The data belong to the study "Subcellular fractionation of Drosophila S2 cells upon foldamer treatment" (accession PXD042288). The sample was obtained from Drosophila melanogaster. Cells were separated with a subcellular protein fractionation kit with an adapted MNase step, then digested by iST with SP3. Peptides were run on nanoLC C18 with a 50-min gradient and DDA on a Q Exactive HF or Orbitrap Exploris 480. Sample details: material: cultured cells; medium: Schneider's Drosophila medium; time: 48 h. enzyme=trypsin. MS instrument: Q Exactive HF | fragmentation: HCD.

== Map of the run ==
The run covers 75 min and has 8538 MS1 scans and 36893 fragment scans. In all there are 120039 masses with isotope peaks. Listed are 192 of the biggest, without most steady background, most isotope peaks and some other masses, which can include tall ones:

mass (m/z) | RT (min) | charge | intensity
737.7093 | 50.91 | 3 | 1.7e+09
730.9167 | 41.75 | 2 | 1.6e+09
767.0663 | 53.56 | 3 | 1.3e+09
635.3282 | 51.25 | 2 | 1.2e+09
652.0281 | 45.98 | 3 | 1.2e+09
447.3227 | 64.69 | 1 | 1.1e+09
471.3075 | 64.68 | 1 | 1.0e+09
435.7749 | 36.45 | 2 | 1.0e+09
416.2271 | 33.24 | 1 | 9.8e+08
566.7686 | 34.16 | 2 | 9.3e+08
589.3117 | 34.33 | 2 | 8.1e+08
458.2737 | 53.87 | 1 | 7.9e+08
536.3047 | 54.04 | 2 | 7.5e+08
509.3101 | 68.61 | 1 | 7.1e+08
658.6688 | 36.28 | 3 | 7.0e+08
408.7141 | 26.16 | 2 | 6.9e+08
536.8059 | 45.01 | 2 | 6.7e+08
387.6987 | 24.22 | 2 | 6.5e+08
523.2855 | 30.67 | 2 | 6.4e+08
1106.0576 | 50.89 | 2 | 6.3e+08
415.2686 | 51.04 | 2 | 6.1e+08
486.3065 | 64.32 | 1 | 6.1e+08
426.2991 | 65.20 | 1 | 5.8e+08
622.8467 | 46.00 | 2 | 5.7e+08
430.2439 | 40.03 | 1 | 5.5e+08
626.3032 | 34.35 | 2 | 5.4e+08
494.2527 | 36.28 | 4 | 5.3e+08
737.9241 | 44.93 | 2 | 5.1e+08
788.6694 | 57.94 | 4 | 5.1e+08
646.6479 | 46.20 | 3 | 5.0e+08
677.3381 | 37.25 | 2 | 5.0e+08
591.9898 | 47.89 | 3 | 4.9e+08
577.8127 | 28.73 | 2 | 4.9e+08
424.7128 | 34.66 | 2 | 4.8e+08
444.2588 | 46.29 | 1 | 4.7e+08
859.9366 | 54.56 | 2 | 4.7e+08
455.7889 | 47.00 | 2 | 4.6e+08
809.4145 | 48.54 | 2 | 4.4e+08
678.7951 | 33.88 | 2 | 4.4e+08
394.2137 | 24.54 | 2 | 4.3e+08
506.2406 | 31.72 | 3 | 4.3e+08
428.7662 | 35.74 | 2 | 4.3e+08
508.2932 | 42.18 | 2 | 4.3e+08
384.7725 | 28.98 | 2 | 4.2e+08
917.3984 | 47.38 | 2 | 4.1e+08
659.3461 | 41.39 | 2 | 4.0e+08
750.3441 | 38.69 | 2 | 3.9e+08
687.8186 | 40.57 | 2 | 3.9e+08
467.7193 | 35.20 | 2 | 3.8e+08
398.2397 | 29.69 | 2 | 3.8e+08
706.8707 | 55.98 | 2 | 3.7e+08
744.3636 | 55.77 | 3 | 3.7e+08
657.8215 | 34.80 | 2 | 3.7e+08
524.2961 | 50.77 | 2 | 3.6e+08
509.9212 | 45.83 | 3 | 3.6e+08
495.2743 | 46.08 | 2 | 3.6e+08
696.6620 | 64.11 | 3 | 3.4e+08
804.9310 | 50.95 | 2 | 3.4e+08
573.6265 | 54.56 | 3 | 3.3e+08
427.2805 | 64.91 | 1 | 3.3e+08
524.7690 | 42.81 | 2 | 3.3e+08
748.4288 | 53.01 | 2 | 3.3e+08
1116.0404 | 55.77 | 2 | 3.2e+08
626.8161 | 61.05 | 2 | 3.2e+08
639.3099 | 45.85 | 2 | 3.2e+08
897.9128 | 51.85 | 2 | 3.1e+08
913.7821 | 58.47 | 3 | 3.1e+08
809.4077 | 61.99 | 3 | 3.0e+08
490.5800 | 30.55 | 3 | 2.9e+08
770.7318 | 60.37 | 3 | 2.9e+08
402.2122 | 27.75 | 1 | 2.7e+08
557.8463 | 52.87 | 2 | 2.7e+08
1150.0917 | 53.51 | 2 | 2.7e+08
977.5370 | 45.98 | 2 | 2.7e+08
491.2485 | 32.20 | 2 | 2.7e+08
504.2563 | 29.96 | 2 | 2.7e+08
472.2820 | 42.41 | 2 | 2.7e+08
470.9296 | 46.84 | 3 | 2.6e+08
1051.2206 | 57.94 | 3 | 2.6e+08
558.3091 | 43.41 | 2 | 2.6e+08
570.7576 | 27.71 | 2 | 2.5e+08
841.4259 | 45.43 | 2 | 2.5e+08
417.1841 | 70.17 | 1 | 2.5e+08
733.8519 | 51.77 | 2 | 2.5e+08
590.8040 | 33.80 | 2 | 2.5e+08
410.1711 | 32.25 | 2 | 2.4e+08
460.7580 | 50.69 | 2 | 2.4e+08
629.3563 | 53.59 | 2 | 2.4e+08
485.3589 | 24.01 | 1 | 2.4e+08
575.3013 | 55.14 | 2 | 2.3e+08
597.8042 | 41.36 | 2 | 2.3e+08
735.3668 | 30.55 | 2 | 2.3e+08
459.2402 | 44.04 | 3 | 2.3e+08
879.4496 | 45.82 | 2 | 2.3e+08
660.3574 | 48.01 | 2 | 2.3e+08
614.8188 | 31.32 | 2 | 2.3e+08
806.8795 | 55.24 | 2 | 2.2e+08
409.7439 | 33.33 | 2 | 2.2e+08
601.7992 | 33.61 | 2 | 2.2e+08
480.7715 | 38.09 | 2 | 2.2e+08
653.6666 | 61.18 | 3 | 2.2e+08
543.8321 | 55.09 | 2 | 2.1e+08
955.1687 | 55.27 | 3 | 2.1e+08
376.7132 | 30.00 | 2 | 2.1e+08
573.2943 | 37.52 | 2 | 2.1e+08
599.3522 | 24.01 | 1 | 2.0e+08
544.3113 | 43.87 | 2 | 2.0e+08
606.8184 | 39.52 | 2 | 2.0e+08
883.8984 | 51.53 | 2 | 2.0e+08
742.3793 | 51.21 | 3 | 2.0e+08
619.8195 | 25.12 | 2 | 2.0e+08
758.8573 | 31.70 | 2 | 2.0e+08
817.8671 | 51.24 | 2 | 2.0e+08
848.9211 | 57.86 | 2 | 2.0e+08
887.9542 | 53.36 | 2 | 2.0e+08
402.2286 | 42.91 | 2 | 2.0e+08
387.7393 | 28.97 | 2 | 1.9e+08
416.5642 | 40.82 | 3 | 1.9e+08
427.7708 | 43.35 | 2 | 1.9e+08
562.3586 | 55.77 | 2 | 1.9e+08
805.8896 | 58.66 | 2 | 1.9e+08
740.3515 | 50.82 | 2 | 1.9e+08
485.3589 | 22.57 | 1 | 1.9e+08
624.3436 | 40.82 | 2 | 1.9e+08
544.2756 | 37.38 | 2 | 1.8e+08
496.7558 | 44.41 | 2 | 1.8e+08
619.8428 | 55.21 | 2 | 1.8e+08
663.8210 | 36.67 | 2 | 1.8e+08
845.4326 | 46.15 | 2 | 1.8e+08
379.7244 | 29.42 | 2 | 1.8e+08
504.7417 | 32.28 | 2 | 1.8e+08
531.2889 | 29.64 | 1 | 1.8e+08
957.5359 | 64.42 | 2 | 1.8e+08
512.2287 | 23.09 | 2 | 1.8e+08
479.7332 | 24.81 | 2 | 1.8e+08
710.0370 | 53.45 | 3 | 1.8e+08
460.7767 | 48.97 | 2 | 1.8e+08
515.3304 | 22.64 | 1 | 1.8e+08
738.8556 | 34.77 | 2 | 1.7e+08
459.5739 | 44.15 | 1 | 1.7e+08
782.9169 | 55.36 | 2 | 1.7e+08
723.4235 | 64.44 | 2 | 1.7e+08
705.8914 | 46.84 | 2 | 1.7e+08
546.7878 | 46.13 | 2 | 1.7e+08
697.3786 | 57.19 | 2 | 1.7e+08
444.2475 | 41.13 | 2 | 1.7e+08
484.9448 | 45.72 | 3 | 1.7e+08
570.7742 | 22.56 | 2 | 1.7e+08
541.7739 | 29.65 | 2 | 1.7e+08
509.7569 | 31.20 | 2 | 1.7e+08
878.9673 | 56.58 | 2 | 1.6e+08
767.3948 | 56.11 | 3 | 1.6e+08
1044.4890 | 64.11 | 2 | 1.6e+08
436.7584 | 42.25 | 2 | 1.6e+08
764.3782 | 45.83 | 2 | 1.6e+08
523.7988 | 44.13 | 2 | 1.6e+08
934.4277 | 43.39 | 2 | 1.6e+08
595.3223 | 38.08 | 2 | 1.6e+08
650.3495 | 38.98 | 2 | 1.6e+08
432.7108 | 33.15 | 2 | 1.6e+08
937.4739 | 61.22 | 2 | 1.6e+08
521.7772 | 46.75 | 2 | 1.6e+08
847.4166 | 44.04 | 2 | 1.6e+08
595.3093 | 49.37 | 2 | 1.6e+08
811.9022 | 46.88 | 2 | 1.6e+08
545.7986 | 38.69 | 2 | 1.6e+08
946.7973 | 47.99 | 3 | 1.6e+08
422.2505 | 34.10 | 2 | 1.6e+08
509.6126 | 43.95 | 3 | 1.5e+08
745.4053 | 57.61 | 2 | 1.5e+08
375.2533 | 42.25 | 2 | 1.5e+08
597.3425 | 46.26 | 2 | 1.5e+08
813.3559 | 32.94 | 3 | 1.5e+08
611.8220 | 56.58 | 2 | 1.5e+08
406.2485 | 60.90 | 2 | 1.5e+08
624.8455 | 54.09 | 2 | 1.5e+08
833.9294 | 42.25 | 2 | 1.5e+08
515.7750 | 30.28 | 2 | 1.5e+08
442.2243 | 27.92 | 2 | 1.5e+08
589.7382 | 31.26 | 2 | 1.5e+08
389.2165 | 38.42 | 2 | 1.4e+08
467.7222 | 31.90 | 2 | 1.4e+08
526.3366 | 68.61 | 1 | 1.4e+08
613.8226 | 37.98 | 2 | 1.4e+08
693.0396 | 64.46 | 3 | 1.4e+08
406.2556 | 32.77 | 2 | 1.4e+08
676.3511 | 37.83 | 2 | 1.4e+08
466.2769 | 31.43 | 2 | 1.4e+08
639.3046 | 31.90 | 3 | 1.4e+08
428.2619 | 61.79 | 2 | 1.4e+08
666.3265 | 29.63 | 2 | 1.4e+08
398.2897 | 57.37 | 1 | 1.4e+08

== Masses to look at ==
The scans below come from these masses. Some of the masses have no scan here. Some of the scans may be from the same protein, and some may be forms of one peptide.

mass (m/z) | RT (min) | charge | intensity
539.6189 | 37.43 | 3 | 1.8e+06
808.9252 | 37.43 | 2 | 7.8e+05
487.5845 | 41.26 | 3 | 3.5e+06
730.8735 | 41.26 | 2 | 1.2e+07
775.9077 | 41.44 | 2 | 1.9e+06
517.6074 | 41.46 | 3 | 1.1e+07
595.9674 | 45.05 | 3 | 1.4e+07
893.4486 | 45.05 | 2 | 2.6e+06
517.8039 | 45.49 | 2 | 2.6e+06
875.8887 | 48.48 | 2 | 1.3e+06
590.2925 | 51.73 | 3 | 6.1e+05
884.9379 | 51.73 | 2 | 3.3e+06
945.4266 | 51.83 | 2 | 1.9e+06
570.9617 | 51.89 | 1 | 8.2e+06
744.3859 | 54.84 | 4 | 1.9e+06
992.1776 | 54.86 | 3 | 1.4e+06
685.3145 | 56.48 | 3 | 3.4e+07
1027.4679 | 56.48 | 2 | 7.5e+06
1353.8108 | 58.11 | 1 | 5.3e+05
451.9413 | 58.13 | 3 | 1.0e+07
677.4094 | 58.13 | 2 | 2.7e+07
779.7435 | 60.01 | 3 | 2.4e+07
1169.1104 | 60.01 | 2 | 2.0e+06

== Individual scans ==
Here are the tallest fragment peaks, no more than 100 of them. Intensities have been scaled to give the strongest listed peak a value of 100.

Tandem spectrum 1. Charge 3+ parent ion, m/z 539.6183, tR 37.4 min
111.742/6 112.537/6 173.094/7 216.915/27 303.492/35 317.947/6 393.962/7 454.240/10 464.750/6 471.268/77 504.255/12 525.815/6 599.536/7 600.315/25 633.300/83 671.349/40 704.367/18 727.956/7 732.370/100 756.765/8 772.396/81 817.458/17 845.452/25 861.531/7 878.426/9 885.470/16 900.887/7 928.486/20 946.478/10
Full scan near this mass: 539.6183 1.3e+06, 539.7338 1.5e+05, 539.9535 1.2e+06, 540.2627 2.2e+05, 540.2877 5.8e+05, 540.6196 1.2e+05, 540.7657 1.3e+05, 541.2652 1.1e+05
Proposed peptide: RFAEEVITAEPAQR
Match probability: 99%
Other contenders: none found
Source protein: Fatty acid synthase (FASN1, B7Z001)
Peak assignments:
mz,ion
173.094,int(TA)
454.240,y4-NH3
464.750,b8-H2O++
471.268,y4
504.255,b4
600.315,y5
633.300,b5
671.349,y6
732.370,b6
772.396,y7
817.458,a7
845.452,b7
885.470,y8
928.486,b8-H2O

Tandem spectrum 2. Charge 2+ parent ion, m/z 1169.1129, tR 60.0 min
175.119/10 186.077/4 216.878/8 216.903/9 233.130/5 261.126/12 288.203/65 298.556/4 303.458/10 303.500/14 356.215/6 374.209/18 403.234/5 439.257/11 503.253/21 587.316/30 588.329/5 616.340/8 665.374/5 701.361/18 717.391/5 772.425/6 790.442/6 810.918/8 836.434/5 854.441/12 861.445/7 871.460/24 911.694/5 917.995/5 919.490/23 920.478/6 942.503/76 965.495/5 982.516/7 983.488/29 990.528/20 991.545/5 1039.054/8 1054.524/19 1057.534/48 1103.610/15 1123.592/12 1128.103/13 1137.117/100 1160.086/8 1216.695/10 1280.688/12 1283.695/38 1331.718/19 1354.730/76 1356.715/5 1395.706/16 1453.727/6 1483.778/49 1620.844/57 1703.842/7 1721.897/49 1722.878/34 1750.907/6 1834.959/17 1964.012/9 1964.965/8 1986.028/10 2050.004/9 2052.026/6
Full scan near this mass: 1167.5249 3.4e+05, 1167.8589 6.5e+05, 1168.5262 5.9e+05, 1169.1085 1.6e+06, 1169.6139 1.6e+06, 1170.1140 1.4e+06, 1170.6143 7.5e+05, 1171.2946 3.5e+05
Proposed peptide: M[Oxidation]LLELTHEAIIDAGLNPSDLR
Match probability: 99%
Other contenders: none found
Source protein: Fatty acid synthase (FASN1, B7Z001)
Peak assignments:
mz,ion
175.119,y1
233.130,a2
261.126,b2
288.203,y2
374.209,b3
403.234,y3
439.257,b4-CH4SO
503.253,b4
587.316,y5
616.340,b5
701.361,y6
717.391,b6
790.442,b7-CH4SO
810.918,y15++
836.434,b7-H2O
854.441,b7
861.445,y16++
871.460,y8
917.995,y17++
919.490,b8-CH4SO
942.503,y9
982.516,y18++
983.488,b8
990.528,b9-CH4SO
1039.054,y19++
1054.524,b9
1057.534,y10
1103.610,b10-CH4SO
1137.117,p-CH4SO++
1160.086,p-H2O++
1216.695,b11-CH4SO
1280.688,b11
1283.695,y12
1331.718,b12-CH4SO
1354.730,y13
1395.706,b12
1483.778,y14
1620.844,y15
1703.842,y16-H2O
1721.897,y16
1750.907,b16
1834.959,y17
1964.012,y18
1986.028,b19-CH4SO
2050.004,b19

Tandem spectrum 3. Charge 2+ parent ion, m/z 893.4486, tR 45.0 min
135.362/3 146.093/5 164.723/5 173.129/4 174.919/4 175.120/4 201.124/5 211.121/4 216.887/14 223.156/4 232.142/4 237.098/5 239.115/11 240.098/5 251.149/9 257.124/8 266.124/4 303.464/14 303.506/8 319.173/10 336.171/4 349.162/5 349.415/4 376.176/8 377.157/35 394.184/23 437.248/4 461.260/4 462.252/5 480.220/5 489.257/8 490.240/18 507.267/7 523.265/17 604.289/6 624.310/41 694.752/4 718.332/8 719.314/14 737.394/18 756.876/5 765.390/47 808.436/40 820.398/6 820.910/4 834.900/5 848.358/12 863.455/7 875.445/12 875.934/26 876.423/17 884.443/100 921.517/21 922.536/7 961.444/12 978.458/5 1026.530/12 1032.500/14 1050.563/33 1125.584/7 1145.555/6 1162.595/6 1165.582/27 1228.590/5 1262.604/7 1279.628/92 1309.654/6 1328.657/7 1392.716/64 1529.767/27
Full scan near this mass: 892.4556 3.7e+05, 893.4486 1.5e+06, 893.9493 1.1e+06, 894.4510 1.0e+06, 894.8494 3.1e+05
Proposed peptide: QQHLNDEIAITGFSGR
Match probability: 99%
Other contenders: none found
Source protein: Fatty acid synthase (FASN1, B7Z001)
Peak assignments:
mz,ion
175.120,y1
223.156,int(HL-CO)
232.142,y2
239.115,b2-H2O
240.098,b2-NH3
251.149,int(HL)
257.124,b2
266.124,int(QH)
319.173,y3
376.176,b3-H2O
377.157,b3-NH3
394.184,b3
461.260,y9++
480.220,int(HLND)
489.257,b4-H2O
490.240,b4-NH3
507.267,b4
523.265,y5
604.289,b5-NH3
624.310,y6
718.332,b6-H2O
719.314,b6-NH3
737.394,y7
756.876,y14-NH3++
765.390,y14++
808.436,y8
820.910,y15-NH3++
848.358,b7-NH3
884.443,p-H2O++
921.517,y9
961.444,b8-NH3
978.458,b8
1050.563,y10
1145.555,b10-NH3
1162.595,b10
1165.582,y11
1262.604,y12-NH3
1279.628,y12
1392.716,y13
1529.767,y14

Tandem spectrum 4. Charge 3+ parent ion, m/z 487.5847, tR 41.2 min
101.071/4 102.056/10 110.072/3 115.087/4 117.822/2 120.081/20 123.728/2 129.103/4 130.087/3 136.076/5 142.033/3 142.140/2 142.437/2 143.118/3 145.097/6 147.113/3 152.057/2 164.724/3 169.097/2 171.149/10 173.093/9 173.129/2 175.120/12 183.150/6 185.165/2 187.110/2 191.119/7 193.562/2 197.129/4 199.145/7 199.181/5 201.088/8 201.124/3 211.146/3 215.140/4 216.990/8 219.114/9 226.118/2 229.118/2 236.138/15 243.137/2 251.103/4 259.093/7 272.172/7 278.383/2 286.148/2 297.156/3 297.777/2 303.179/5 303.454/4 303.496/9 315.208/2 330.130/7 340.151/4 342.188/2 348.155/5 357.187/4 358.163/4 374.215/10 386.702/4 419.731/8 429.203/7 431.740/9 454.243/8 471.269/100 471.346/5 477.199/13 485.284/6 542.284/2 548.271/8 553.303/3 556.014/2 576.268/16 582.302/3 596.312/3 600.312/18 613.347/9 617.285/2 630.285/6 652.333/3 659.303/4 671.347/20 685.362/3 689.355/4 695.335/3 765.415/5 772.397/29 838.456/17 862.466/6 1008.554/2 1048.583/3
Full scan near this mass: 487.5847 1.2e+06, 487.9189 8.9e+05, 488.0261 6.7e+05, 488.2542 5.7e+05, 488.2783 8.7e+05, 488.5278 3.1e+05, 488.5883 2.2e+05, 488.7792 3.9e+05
Against scan 1, the neutral mass is about 156.10 Da lighter. Shared peaks include scan 1's y4, y5, y6 and y7. Moved by the same mass: scan 1's b4 to 348.155 (b3 here), b5 to 477.199 (b4 here), b6 to 576.268 (b5 here), b7 to 689.355 (b6 here).
Proposed peptide: FAEEVITAEPAQR
Match probability: 99%
Other contenders: none found
Source protein: Fatty acid synthase (FASN1, B7Z001)
Peak assignments:
mz,ion
101.071,Imm-Q
102.056,Imm-E
120.081,Imm-F
145.097,int(TA-CO)
169.097,int(PA)
173.093,int(TA)
175.120,y1
191.119,a2
197.129,int(IT-H2O)
201.088,int(AE)
201.124,int(EV-CO)
215.140,int(IT)
219.114,b2
229.118,int(EV)
236.138,y4++
259.093,int(EE)
286.148,y2-NH3
297.156,int(PAQ)
303.179,y2
330.130,int(AEE)
340.151,int(EEV-H2O)
348.155,b3
357.187,y3-NH3
358.163,int(EEV)
374.215,y3
386.702,y7++
454.243,y4-NH3
471.269,y4
477.199,b4
548.271,a5
576.268,b5
582.302,y5-H2O
600.312,y5
671.347,y6
689.355,b6
772.397,y7

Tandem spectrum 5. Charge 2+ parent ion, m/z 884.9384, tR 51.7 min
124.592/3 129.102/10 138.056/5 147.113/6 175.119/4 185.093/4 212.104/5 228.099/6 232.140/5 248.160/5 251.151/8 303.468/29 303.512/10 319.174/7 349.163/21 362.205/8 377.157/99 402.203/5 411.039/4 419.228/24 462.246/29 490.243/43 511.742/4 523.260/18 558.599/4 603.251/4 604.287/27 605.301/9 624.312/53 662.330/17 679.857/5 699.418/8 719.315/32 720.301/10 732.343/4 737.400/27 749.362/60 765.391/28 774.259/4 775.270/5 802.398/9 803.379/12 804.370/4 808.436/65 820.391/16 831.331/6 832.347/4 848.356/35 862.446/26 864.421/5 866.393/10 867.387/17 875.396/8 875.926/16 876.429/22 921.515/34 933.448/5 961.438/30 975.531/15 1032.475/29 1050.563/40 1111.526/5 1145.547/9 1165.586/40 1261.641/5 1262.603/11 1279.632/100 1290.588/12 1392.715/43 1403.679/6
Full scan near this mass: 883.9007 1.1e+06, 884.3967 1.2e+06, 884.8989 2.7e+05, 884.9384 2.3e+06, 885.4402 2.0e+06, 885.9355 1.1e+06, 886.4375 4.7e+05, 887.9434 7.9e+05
Relative to scan 3, the neutral mass is about 17.02 Da lighter. Shared peaks include that scan's y7, y8, y9, y10, y11, y12, y13 and y14++. Moved by the same mass: scan 3's b3 to 377.157, b4 to 490.243, b8 to 961.438.
Proposed peptide: [Gln->pyro-Glu]-QQHLNDEIAITGFSGR
Match probability: 99%
Other contenders: none found
Source protein: Fatty acid synthase (FASN1, B7Z001)
Peak assignments:
mz,ion
175.119,y1
212.104,a2
232.140,y2
251.151,int(HL)
319.174,y3
349.163,a3
377.157,b3
419.228,int(ITGF)
462.246,a4
490.243,b4
523.260,y5
604.287,b5
624.312,y6
719.315,b6
737.400,y7
765.391,y14++
808.436,y8
831.331,b7-NH3
848.356,b7
875.926,p-H2O++
876.429,p-NH3++
921.515,y9
933.448,a8
961.438,b8
1032.475,b9
1050.563,y10
1145.547,b10
1165.586,y11
1262.603,y12-NH3
1279.632,y12
1392.715,y13

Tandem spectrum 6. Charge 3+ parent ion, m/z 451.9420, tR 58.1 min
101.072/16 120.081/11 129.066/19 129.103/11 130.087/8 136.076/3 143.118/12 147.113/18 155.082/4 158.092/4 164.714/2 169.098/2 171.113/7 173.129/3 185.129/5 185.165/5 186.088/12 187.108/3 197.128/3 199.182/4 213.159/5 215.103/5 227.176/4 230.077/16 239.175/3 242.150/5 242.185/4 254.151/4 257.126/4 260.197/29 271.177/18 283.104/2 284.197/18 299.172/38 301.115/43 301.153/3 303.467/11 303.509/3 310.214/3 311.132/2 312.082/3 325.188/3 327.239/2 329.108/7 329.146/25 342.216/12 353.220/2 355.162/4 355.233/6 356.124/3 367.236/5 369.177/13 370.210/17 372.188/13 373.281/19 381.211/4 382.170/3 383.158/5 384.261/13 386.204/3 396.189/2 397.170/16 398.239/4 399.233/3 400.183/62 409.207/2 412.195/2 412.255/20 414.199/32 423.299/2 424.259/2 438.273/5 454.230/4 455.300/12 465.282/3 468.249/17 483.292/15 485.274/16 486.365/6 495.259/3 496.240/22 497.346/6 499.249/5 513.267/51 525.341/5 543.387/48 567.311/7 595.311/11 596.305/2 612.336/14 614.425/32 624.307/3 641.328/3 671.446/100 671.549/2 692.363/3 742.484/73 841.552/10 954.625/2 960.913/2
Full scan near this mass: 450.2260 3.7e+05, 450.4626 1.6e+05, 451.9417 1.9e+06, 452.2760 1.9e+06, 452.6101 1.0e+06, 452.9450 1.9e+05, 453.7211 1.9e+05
Proposed peptide: VDNALVAGAGLILK
Match probability: 99%
Other contenders: none found
Source protein: Fatty acid synthase (FASN1, B7Z001)
Peak assignments:
mz,ion
101.072,int(AG-CO)
129.066,int(AG)
129.103,y1-H2O
130.087,y1-NH3
143.118,int(VA-CO)
147.113,y1
158.092,int(NA-CO)
171.113,int(VA)
185.129,int(AL)
185.165,int(LV-CO)
186.088,int(NA)
187.108,a2
199.182,int(LI-CO)
213.159,int(LV)
215.103,b2
227.176,int(LI)
230.077,int(DN)
242.150,int(AGL)
242.185,y2-H2O
257.126,int(AGAG)
260.197,y2
284.197,int(ALV)
299.172,int(NAL)
301.115,int(DNA)
301.153,a3
311.132,b3-H2O
329.146,b3
355.233,int(ALVA)
372.188,a4
373.281,y3
382.170,b4-H2O
383.158,b4-NH3
398.239,int(NALV)
400.183,b4
414.199,int(DNAL)
485.274,a5
486.365,y4
495.259,b5-H2O
496.240,b5-NH3
513.267,b5
543.387,y5
595.311,b6-NH3
612.336,b6
614.425,y6
671.446,y7
742.484,y8
841.552,y9

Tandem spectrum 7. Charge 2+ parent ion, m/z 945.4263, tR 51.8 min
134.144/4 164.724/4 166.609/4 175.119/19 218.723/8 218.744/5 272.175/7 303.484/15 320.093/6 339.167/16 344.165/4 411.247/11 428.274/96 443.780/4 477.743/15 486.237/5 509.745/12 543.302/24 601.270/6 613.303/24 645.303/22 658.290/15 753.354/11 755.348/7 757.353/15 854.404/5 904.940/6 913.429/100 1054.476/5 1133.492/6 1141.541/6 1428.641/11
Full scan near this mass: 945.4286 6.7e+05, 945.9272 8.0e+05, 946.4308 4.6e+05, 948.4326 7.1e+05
Proposed peptide: [Gln->pyro-Glu]-QNLFDGVDM[Oxidation]VNDDPRR
Match probability: 99%
Other contenders: none found
Source protein: Fatty acid synthase (FASN1, B7Z001)
Peak assignments:
mz,ion
175.119,y1
339.167,b3
411.247,y3-NH3
428.274,y3
477.743,y8-CH4SO++
486.237,b4
509.745,y8++
543.302,y4
601.270,b5
613.303,y11-CH4SO++
645.303,y11++
658.290,b6
755.348,y6-NH3
757.353,b7
854.404,y7-NH3
913.429,p-CH4SO++
1133.492,y9

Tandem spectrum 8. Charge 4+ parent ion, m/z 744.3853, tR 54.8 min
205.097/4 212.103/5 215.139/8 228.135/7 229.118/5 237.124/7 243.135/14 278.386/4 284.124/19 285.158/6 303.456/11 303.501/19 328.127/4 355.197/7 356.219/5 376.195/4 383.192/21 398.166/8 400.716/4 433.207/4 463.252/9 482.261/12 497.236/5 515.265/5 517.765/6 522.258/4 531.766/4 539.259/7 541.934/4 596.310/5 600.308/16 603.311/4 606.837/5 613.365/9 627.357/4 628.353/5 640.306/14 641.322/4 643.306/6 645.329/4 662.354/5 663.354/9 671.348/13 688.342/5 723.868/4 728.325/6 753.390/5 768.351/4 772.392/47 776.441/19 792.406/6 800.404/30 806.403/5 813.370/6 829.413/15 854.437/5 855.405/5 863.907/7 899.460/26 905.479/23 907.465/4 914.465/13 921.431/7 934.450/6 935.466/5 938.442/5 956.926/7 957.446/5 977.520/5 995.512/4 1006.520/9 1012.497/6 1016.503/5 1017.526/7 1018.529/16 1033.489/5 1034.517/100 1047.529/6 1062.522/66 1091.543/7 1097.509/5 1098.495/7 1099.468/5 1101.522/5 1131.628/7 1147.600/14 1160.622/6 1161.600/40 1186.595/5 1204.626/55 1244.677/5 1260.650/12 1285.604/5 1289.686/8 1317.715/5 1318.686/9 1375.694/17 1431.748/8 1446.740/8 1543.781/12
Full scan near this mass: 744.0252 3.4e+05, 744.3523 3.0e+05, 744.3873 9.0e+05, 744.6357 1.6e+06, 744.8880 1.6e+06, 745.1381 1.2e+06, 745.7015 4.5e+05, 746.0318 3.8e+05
Proposed peptide: LIRETYEEIGLNPADVVYVEAHGTGTK
Match probability: 99%
Other contenders: none found
Source protein: Fatty acid synthase (FASN1, B7Z001)
Peak assignments:
mz,ion
212.103,int(NP)
215.139,int(EI-CO)
228.135,int(LN)
229.118,int(VE)
243.135,int(EI)
284.124,int(PAD)
285.158,int(GLN)
383.192,int(PADV)
398.166,int(NPAD)
463.252,y5
482.261,int(PADVV)
515.265,y15+++
517.765,b8++
531.766,y10++
600.308,y6
613.365,b5
645.329,int(PADVVY)
671.348,y7
688.342,y13++
723.868,y14++
772.392,y15++
776.441,b6
829.413,y16++
899.460,y9
905.479,b7
907.465,b16++
914.465,y18++
1006.520,a8
1016.503,b8-H2O
1034.517,b8
1062.522,y10
1091.543,y21-NH3++
1147.600,b9
1161.600,y11
1186.595,b10-H2O
1204.626,b10
1260.650,y12
1317.715,b11
1375.694,y13
1431.748,b12
1446.740,y14
1543.781,y15

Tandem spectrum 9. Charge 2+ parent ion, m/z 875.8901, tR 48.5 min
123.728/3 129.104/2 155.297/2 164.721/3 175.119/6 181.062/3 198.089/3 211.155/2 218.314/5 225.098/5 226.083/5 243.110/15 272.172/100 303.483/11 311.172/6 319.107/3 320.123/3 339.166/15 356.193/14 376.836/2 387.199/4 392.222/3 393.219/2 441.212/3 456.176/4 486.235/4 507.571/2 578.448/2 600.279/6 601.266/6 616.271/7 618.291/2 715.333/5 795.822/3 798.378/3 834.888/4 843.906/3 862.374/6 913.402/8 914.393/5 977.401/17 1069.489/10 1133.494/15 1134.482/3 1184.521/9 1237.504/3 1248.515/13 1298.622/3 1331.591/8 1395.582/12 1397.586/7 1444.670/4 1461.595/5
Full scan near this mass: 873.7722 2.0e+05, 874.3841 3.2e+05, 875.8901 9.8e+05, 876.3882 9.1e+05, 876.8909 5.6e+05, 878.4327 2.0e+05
Proposed peptide: QNLFDGVDM[Oxidation]VNDDPR
Match probability: 99%
Other contenders: none found
Source protein: Fatty acid synthase (FASN1, B7Z001)
Peak assignments:
mz,ion
175.119,y1
225.098,b2-H2O
226.083,b2-NH3
243.110,b2
272.172,y2
320.123,int(FDG)
339.166,b3-NH3
356.193,b3
387.199,y3
486.235,b4-NH3
600.279,b5-H2O
601.266,b5-NH3
616.271,y5
618.291,b5
715.333,y6
798.378,y7-CH4SO
862.374,y7
913.402,y8-CH4SO
977.401,y8
1069.489,y10-CH4SO
1133.494,y10
1184.521,y11-CH4SO
1248.515,y11
1331.591,y12-CH4SO
1395.582,y12
1444.670,y13-CH4SO
1461.595,b13-H2O

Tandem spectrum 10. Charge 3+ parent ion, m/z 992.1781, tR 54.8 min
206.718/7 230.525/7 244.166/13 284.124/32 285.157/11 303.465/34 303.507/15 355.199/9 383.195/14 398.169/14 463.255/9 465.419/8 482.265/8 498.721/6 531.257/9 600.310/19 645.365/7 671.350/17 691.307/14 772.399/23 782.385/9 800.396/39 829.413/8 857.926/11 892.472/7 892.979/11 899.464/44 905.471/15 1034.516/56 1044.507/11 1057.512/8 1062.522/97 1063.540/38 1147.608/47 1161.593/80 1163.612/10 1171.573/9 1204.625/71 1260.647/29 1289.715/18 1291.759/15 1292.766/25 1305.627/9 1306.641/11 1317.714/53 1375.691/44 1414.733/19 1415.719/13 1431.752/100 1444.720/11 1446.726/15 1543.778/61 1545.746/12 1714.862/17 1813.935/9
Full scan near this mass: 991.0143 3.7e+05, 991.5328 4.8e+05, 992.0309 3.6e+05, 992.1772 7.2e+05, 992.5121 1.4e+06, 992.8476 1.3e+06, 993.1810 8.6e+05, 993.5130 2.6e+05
The same neutral mass as scan 8, in a different charge state and at about the same time. The peaks in common include scan 8's y10, y11, y12, y13, y14, y15, y15++ and y16++.
Proposed peptide: LIRETYEEIGLNPADVVYVEAHGTGTK
Match probability: 99%
Other contenders: none found
Source protein: Fatty acid synthase (FASN1, B7Z001)
Peak assignments:
mz,ion
284.124,int(PAD)
285.157,int(GLN)
383.195,int(PADV)
398.169,int(NPAD)
463.255,y5
482.265,int(PADVV)
600.310,y6
671.350,y7
772.399,y15++
782.385,y8-H2O
800.396,y8
829.413,y16++
857.926,b15++
899.464,y9
905.471,b7
1034.516,b8
1044.507,y10-H2O
1062.522,y10
1147.608,b9
1161.593,y11
1204.625,b10
1260.647,y12
1289.715,a11
1317.714,b11
1375.691,y13
1414.733,b26++
1431.752,b12
1446.726,y14
1543.778,y15
1714.862,b15
1813.935,b16

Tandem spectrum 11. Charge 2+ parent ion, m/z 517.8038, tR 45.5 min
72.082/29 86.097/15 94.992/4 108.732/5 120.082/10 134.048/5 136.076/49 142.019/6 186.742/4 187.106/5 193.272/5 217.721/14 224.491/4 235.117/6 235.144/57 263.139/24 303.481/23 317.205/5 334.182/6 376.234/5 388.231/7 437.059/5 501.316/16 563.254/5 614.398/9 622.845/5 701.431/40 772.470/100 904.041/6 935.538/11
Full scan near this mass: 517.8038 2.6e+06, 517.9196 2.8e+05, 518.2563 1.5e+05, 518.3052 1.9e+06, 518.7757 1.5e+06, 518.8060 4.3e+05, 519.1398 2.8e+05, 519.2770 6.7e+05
Proposed peptide: VYASILNVR
Match probability: 99%
Other contenders: none found
Source protein: Fatty acid synthase (FASN1, B7Z001)
Peak assignments:
mz,ion
72.082,Imm-V
86.097,Imm-L/I
136.076,Imm-Y
235.144,a2
263.139,b2
334.182,b3
388.231,y3
501.316,y4
614.398,y5
701.431,y6
772.470,y7
935.538,y8

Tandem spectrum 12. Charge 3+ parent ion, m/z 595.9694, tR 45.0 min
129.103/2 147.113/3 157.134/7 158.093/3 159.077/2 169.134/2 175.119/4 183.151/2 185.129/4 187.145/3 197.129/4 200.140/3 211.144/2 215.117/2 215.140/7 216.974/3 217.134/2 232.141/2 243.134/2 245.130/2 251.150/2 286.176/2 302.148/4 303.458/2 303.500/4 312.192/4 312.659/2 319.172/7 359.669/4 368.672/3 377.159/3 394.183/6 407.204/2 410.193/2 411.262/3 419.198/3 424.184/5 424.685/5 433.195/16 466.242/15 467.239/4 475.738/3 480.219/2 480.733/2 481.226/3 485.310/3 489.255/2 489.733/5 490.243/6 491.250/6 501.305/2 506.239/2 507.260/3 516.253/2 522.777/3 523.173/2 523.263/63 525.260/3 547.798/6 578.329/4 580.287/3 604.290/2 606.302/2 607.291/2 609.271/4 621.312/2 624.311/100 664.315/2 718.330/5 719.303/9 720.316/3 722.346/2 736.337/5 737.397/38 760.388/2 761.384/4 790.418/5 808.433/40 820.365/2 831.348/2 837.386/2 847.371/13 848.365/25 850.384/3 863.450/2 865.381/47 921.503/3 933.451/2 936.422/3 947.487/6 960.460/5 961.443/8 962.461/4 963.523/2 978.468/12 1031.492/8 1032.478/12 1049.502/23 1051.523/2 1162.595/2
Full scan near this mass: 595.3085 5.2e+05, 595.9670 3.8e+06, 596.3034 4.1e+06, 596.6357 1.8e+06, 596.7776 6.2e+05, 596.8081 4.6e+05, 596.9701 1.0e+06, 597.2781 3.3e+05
Same neutral mass as scan 3, in a different charge state and at about the same time. Recurring here: scan 3's b10, y1, y2, y3, y5, y6, y7 and y8.
Proposed peptide: QQHLNDEIAITGFSGR
Match probability: 99%
Other contenders: none found
Source protein: Fatty acid synthase (FASN1, B7Z001)
Peak assignments:
mz,ion
157.134,int(IA-CO)
158.093,y1-NH3
159.077,int(TG)
175.119,y1
185.129,int(IA)
187.145,int(IT-CO)
197.129,int(IT-H2O)
215.117,y2-NH3
215.140,int(IT)
232.141,y2
243.134,int(EI)
245.130,b4-H2O++
251.150,int(HL)
286.176,int(AIT)
302.148,y3-NH3
312.659,y6++
319.172,y3
359.669,b6-H2O++
368.672,b6++
377.159,b3-NH3
394.183,b3
424.184,b7-H2O++
424.685,b7-NH3++
433.195,b7++
466.242,y4
480.219,int(HLND)
480.733,b8-H2O++
481.226,b8-NH3++
489.255,b4-H2O
489.733,b8++
490.243,b4-NH3
506.239,y5-NH3
516.253,b9-H2O++
523.263,y5
525.260,b9++
604.290,b5-NH3
606.302,y6-H2O
607.291,y6-NH3
621.312,b5
624.311,y6
718.330,b6-H2O
736.337,b6
737.397,y7
790.418,y8-H2O
808.433,y8
837.386,a7
847.371,b7-H2O
865.381,b7
960.460,b8-H2O
961.443,b8-NH3
978.468,b8
1031.492,b9-H2O
1032.478,b9-NH3
1049.502,b9
1162.595,b10

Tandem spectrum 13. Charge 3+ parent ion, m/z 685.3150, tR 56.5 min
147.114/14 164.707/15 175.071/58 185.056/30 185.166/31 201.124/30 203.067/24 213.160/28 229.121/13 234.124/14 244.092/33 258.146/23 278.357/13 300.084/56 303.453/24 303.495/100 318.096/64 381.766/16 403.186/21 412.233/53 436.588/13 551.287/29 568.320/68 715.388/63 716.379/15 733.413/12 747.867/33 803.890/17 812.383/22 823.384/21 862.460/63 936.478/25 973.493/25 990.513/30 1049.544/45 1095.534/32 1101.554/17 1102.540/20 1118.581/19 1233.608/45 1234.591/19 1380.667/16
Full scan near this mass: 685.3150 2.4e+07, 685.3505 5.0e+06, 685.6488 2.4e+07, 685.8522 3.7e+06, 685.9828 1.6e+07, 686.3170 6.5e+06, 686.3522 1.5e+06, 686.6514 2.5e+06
Proposed peptide: DSDLENFDQQFFGVHQK
Match probability: 99%
Other contenders: none found
Source protein: Fatty acid synthase (FASN1, B7Z001)
Peak assignments:
mz,ion
147.114,y1
175.071,a2
185.056,b2-H2O
201.124,int(DL-CO)
203.067,b2
229.121,int(DL)
244.092,int(EN)
258.146,y2-NH3
300.084,b3-H2O
318.096,b3
412.233,y3
551.287,y5-NH3
568.320,y5
715.388,y6
747.867,y12++
812.383,y13++
862.460,y7
973.493,y8-NH3
990.513,y8
1101.554,y9-NH3
1118.581,y9
1233.608,y10
1380.667,y11

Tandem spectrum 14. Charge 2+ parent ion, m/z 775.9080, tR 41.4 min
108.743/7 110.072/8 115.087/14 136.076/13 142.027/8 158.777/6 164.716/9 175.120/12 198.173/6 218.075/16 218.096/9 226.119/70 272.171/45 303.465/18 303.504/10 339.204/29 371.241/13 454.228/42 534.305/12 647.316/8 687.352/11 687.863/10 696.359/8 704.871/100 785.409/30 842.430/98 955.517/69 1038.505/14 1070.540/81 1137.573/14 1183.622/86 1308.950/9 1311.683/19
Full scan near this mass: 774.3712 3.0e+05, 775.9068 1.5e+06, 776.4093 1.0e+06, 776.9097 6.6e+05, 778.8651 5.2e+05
Proposed peptide: AAPQLDLGGGHYVPR
Match probability: 99%
Other contenders: none found
Source protein: Fatty acid synthase (FASN1, B7Z001)
Peak assignments:
mz,ion
110.072,Imm-H
115.087,a2
136.076,Imm-Y
175.120,y1
226.119,int(PQ)
272.171,y2
339.204,int(PQL)
371.241,y3
454.228,int(PQLD)
534.305,y4
696.359,y13-NH3++
704.871,y13++
785.409,y7
842.430,y8
955.517,y9
1070.540,y10
1183.622,y11
1311.683,y12

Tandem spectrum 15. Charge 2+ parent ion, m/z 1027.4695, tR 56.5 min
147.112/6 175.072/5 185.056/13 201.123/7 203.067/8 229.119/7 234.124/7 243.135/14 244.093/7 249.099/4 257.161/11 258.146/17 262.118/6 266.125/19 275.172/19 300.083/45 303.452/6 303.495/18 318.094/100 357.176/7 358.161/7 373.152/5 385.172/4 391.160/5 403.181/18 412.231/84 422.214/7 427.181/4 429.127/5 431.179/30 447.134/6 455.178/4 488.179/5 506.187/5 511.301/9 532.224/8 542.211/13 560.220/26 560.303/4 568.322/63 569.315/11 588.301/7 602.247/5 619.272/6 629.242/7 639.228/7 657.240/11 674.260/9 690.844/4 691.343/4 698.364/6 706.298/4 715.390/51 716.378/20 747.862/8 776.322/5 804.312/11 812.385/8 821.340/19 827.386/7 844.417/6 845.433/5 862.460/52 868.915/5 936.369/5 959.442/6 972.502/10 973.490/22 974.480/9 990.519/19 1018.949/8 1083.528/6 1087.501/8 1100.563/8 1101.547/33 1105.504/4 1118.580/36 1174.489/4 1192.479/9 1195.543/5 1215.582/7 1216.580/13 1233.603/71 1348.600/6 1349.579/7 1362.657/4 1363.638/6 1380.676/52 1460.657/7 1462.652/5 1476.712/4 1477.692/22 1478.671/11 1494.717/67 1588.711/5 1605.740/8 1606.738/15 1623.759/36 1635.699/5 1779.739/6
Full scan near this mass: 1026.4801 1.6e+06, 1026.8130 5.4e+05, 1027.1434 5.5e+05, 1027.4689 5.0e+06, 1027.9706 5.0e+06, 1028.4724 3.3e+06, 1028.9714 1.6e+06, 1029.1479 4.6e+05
Same neutral mass as scan 13, in a different charge state and at about the same time. Shared peaks include that scan's y6, y7, y8, y9, y10, y11, y12++ and y13++.
Proposed peptide: DSDLENFDQQFFGVHQK
Match probability: 99%
Other contenders: none found
Source protein: Fatty acid synthase (FASN1, B7Z001)
Peak assignments:
mz,ion
147.112,y1
175.072,a2
185.056,b2-H2O
201.123,int(DL-CO)
203.067,b2
229.119,int(DL)
234.124,int(NF-CO)
243.135,int(LE)
244.093,int(EN)
257.161,y2-H2O
258.146,y2-NH3
262.118,int(NF)
266.125,int(HQ)
275.172,y2
300.083,b3-H2O
318.094,b3
357.176,int(LEN)
358.161,int(DLE)
373.152,int(ENF-H2O)
391.160,int(ENF)
403.181,a4
412.231,y3
422.214,int(GVHQ)
431.179,b4
506.187,int(ENFD)
511.301,y4
532.224,a5
542.211,b5-H2O
560.220,b5
568.322,y5
657.240,b6-NH3
674.260,b6
690.844,y11++
691.343,y11++ isotope
698.364,y6-NH3
715.390,y6
747.862,y12++
804.312,b7-NH3
812.385,y13++
821.340,b7
845.433,y7-NH3
862.460,y7
936.369,b8
973.490,y8-NH3
990.519,y8
1018.949,p-NH3++
1101.547,y9-NH3
1118.580,y9
1192.479,b10
1215.582,y10-H2O
1216.580,y10-NH3
1233.603,y10
1362.657,y11-H2O
1363.638,y11-NH3
1380.676,y11
1476.712,y12-H2O
1477.692,y12-NH3
1494.717,y12
1605.740,y13-H2O
1606.738,y13-NH3
1623.759,y13

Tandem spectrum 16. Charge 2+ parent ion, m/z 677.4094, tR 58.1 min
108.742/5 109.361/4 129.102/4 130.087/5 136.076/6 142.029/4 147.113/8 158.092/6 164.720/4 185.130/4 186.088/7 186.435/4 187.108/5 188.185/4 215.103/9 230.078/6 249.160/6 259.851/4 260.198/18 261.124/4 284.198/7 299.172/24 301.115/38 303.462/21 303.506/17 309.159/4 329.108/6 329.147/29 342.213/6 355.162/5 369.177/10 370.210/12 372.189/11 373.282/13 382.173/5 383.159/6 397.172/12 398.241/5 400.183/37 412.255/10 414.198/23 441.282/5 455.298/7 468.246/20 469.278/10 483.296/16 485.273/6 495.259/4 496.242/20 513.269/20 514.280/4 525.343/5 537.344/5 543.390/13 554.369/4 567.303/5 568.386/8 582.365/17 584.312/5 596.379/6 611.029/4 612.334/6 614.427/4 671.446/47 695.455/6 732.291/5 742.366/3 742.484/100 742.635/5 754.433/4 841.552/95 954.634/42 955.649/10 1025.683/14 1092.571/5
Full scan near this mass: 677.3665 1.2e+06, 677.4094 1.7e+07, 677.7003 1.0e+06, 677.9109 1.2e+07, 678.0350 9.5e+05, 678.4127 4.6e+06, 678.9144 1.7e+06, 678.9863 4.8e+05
The same neutral mass as scan 6, in a different charge state and at about the same time. The peaks in common include scan 6's y1, y2, y3, y5, y6, y7, y8 and y9.
Proposed peptide: VDNALVAGAGLILK
Match probability: 99%
Other contenders: none found
Source protein: Fatty acid synthase (FASN1, B7Z001)
Peak assignments:
mz,ion
129.102,y1-H2O
130.087,y1-NH3
147.113,y1
158.092,int(NA-CO)
185.130,int(AL)
186.088,int(NA)
187.108,a2
215.103,b2
230.078,int(DN)
260.198,y2
284.198,int(ALV)
299.172,int(NAL)
301.115,int(DNA)
329.147,b3
372.189,a4
373.282,y3
382.173,b4-H2O
383.159,b4-NH3
398.241,int(NALV)
400.183,b4
414.198,int(DNAL)
485.273,a5
495.259,b5-H2O
496.242,b5-NH3
513.269,b5
543.390,y5
612.334,b6
614.427,y6
671.446,y7
742.484,y8
841.552,y9
954.634,y10
1025.683,y11

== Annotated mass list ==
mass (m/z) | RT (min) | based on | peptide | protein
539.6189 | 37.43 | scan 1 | RFAEEVITAEPAQR | FASN1
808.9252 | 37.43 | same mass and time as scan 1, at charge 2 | RFAEEVITAEPAQR | FASN1
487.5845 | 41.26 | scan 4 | FAEEVITAEPAQR | FASN1
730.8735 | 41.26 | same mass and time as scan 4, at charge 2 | FAEEVITAEPAQR | FASN1
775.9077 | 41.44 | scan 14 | AAPQLDLGGGHYVPR | FASN1
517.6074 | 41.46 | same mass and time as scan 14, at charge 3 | AAPQLDLGGGHYVPR | FASN1
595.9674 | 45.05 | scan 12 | QQHLNDEIAITGFSGR | FASN1
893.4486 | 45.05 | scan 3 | QQHLNDEIAITGFSGR | FASN1
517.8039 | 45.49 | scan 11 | VYASILNVR | FASN1
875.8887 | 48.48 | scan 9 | QNLFDGVDM[Oxidation]VNDDPR | FASN1
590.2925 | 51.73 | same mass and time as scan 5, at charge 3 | [Gln->pyro-Glu]-QQHLNDEIAITGFSGR | FASN1
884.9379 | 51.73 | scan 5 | [Gln->pyro-Glu]-QQHLNDEIAITGFSGR | FASN1
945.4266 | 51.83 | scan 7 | [Gln->pyro-Glu]-QNLFDGVDM[Oxidation]VNDDPRR | FASN1
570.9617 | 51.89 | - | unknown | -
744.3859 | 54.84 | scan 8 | LIRETYEEIGLNPADVVYVEAHGTGTK | FASN1
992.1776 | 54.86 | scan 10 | LIRETYEEIGLNPADVVYVEAHGTGTK | FASN1
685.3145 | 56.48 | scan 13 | DSDLENFDQQFFGVHQK | FASN1
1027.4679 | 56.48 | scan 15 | DSDLENFDQQFFGVHQK | FASN1
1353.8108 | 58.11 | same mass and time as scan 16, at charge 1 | VDNALVAGAGLILK | FASN1
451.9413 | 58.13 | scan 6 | VDNALVAGAGLILK | FASN1
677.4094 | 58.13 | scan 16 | VDNALVAGAGLILK | FASN1
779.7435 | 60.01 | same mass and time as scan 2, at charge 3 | M[Oxidation]LLELTHEAIIDAGLNPSDLR | FASN1
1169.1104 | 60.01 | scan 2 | M[Oxidation]LLELTHEAIIDAGLNPSDLR | FASN1

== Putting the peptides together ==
- Scans 1, 2, 3, 4, 5, 6, 7, 8, 9, 10, 11, 12, 13, 14, 15 and 16: 11 peptides of Fatty acid synthase (FASN1, B7Z001). These scans cover residues 106-150, 162-177, 194-210, 221-241, 320-333, 382-390 and 412-438 of its 2540 residues.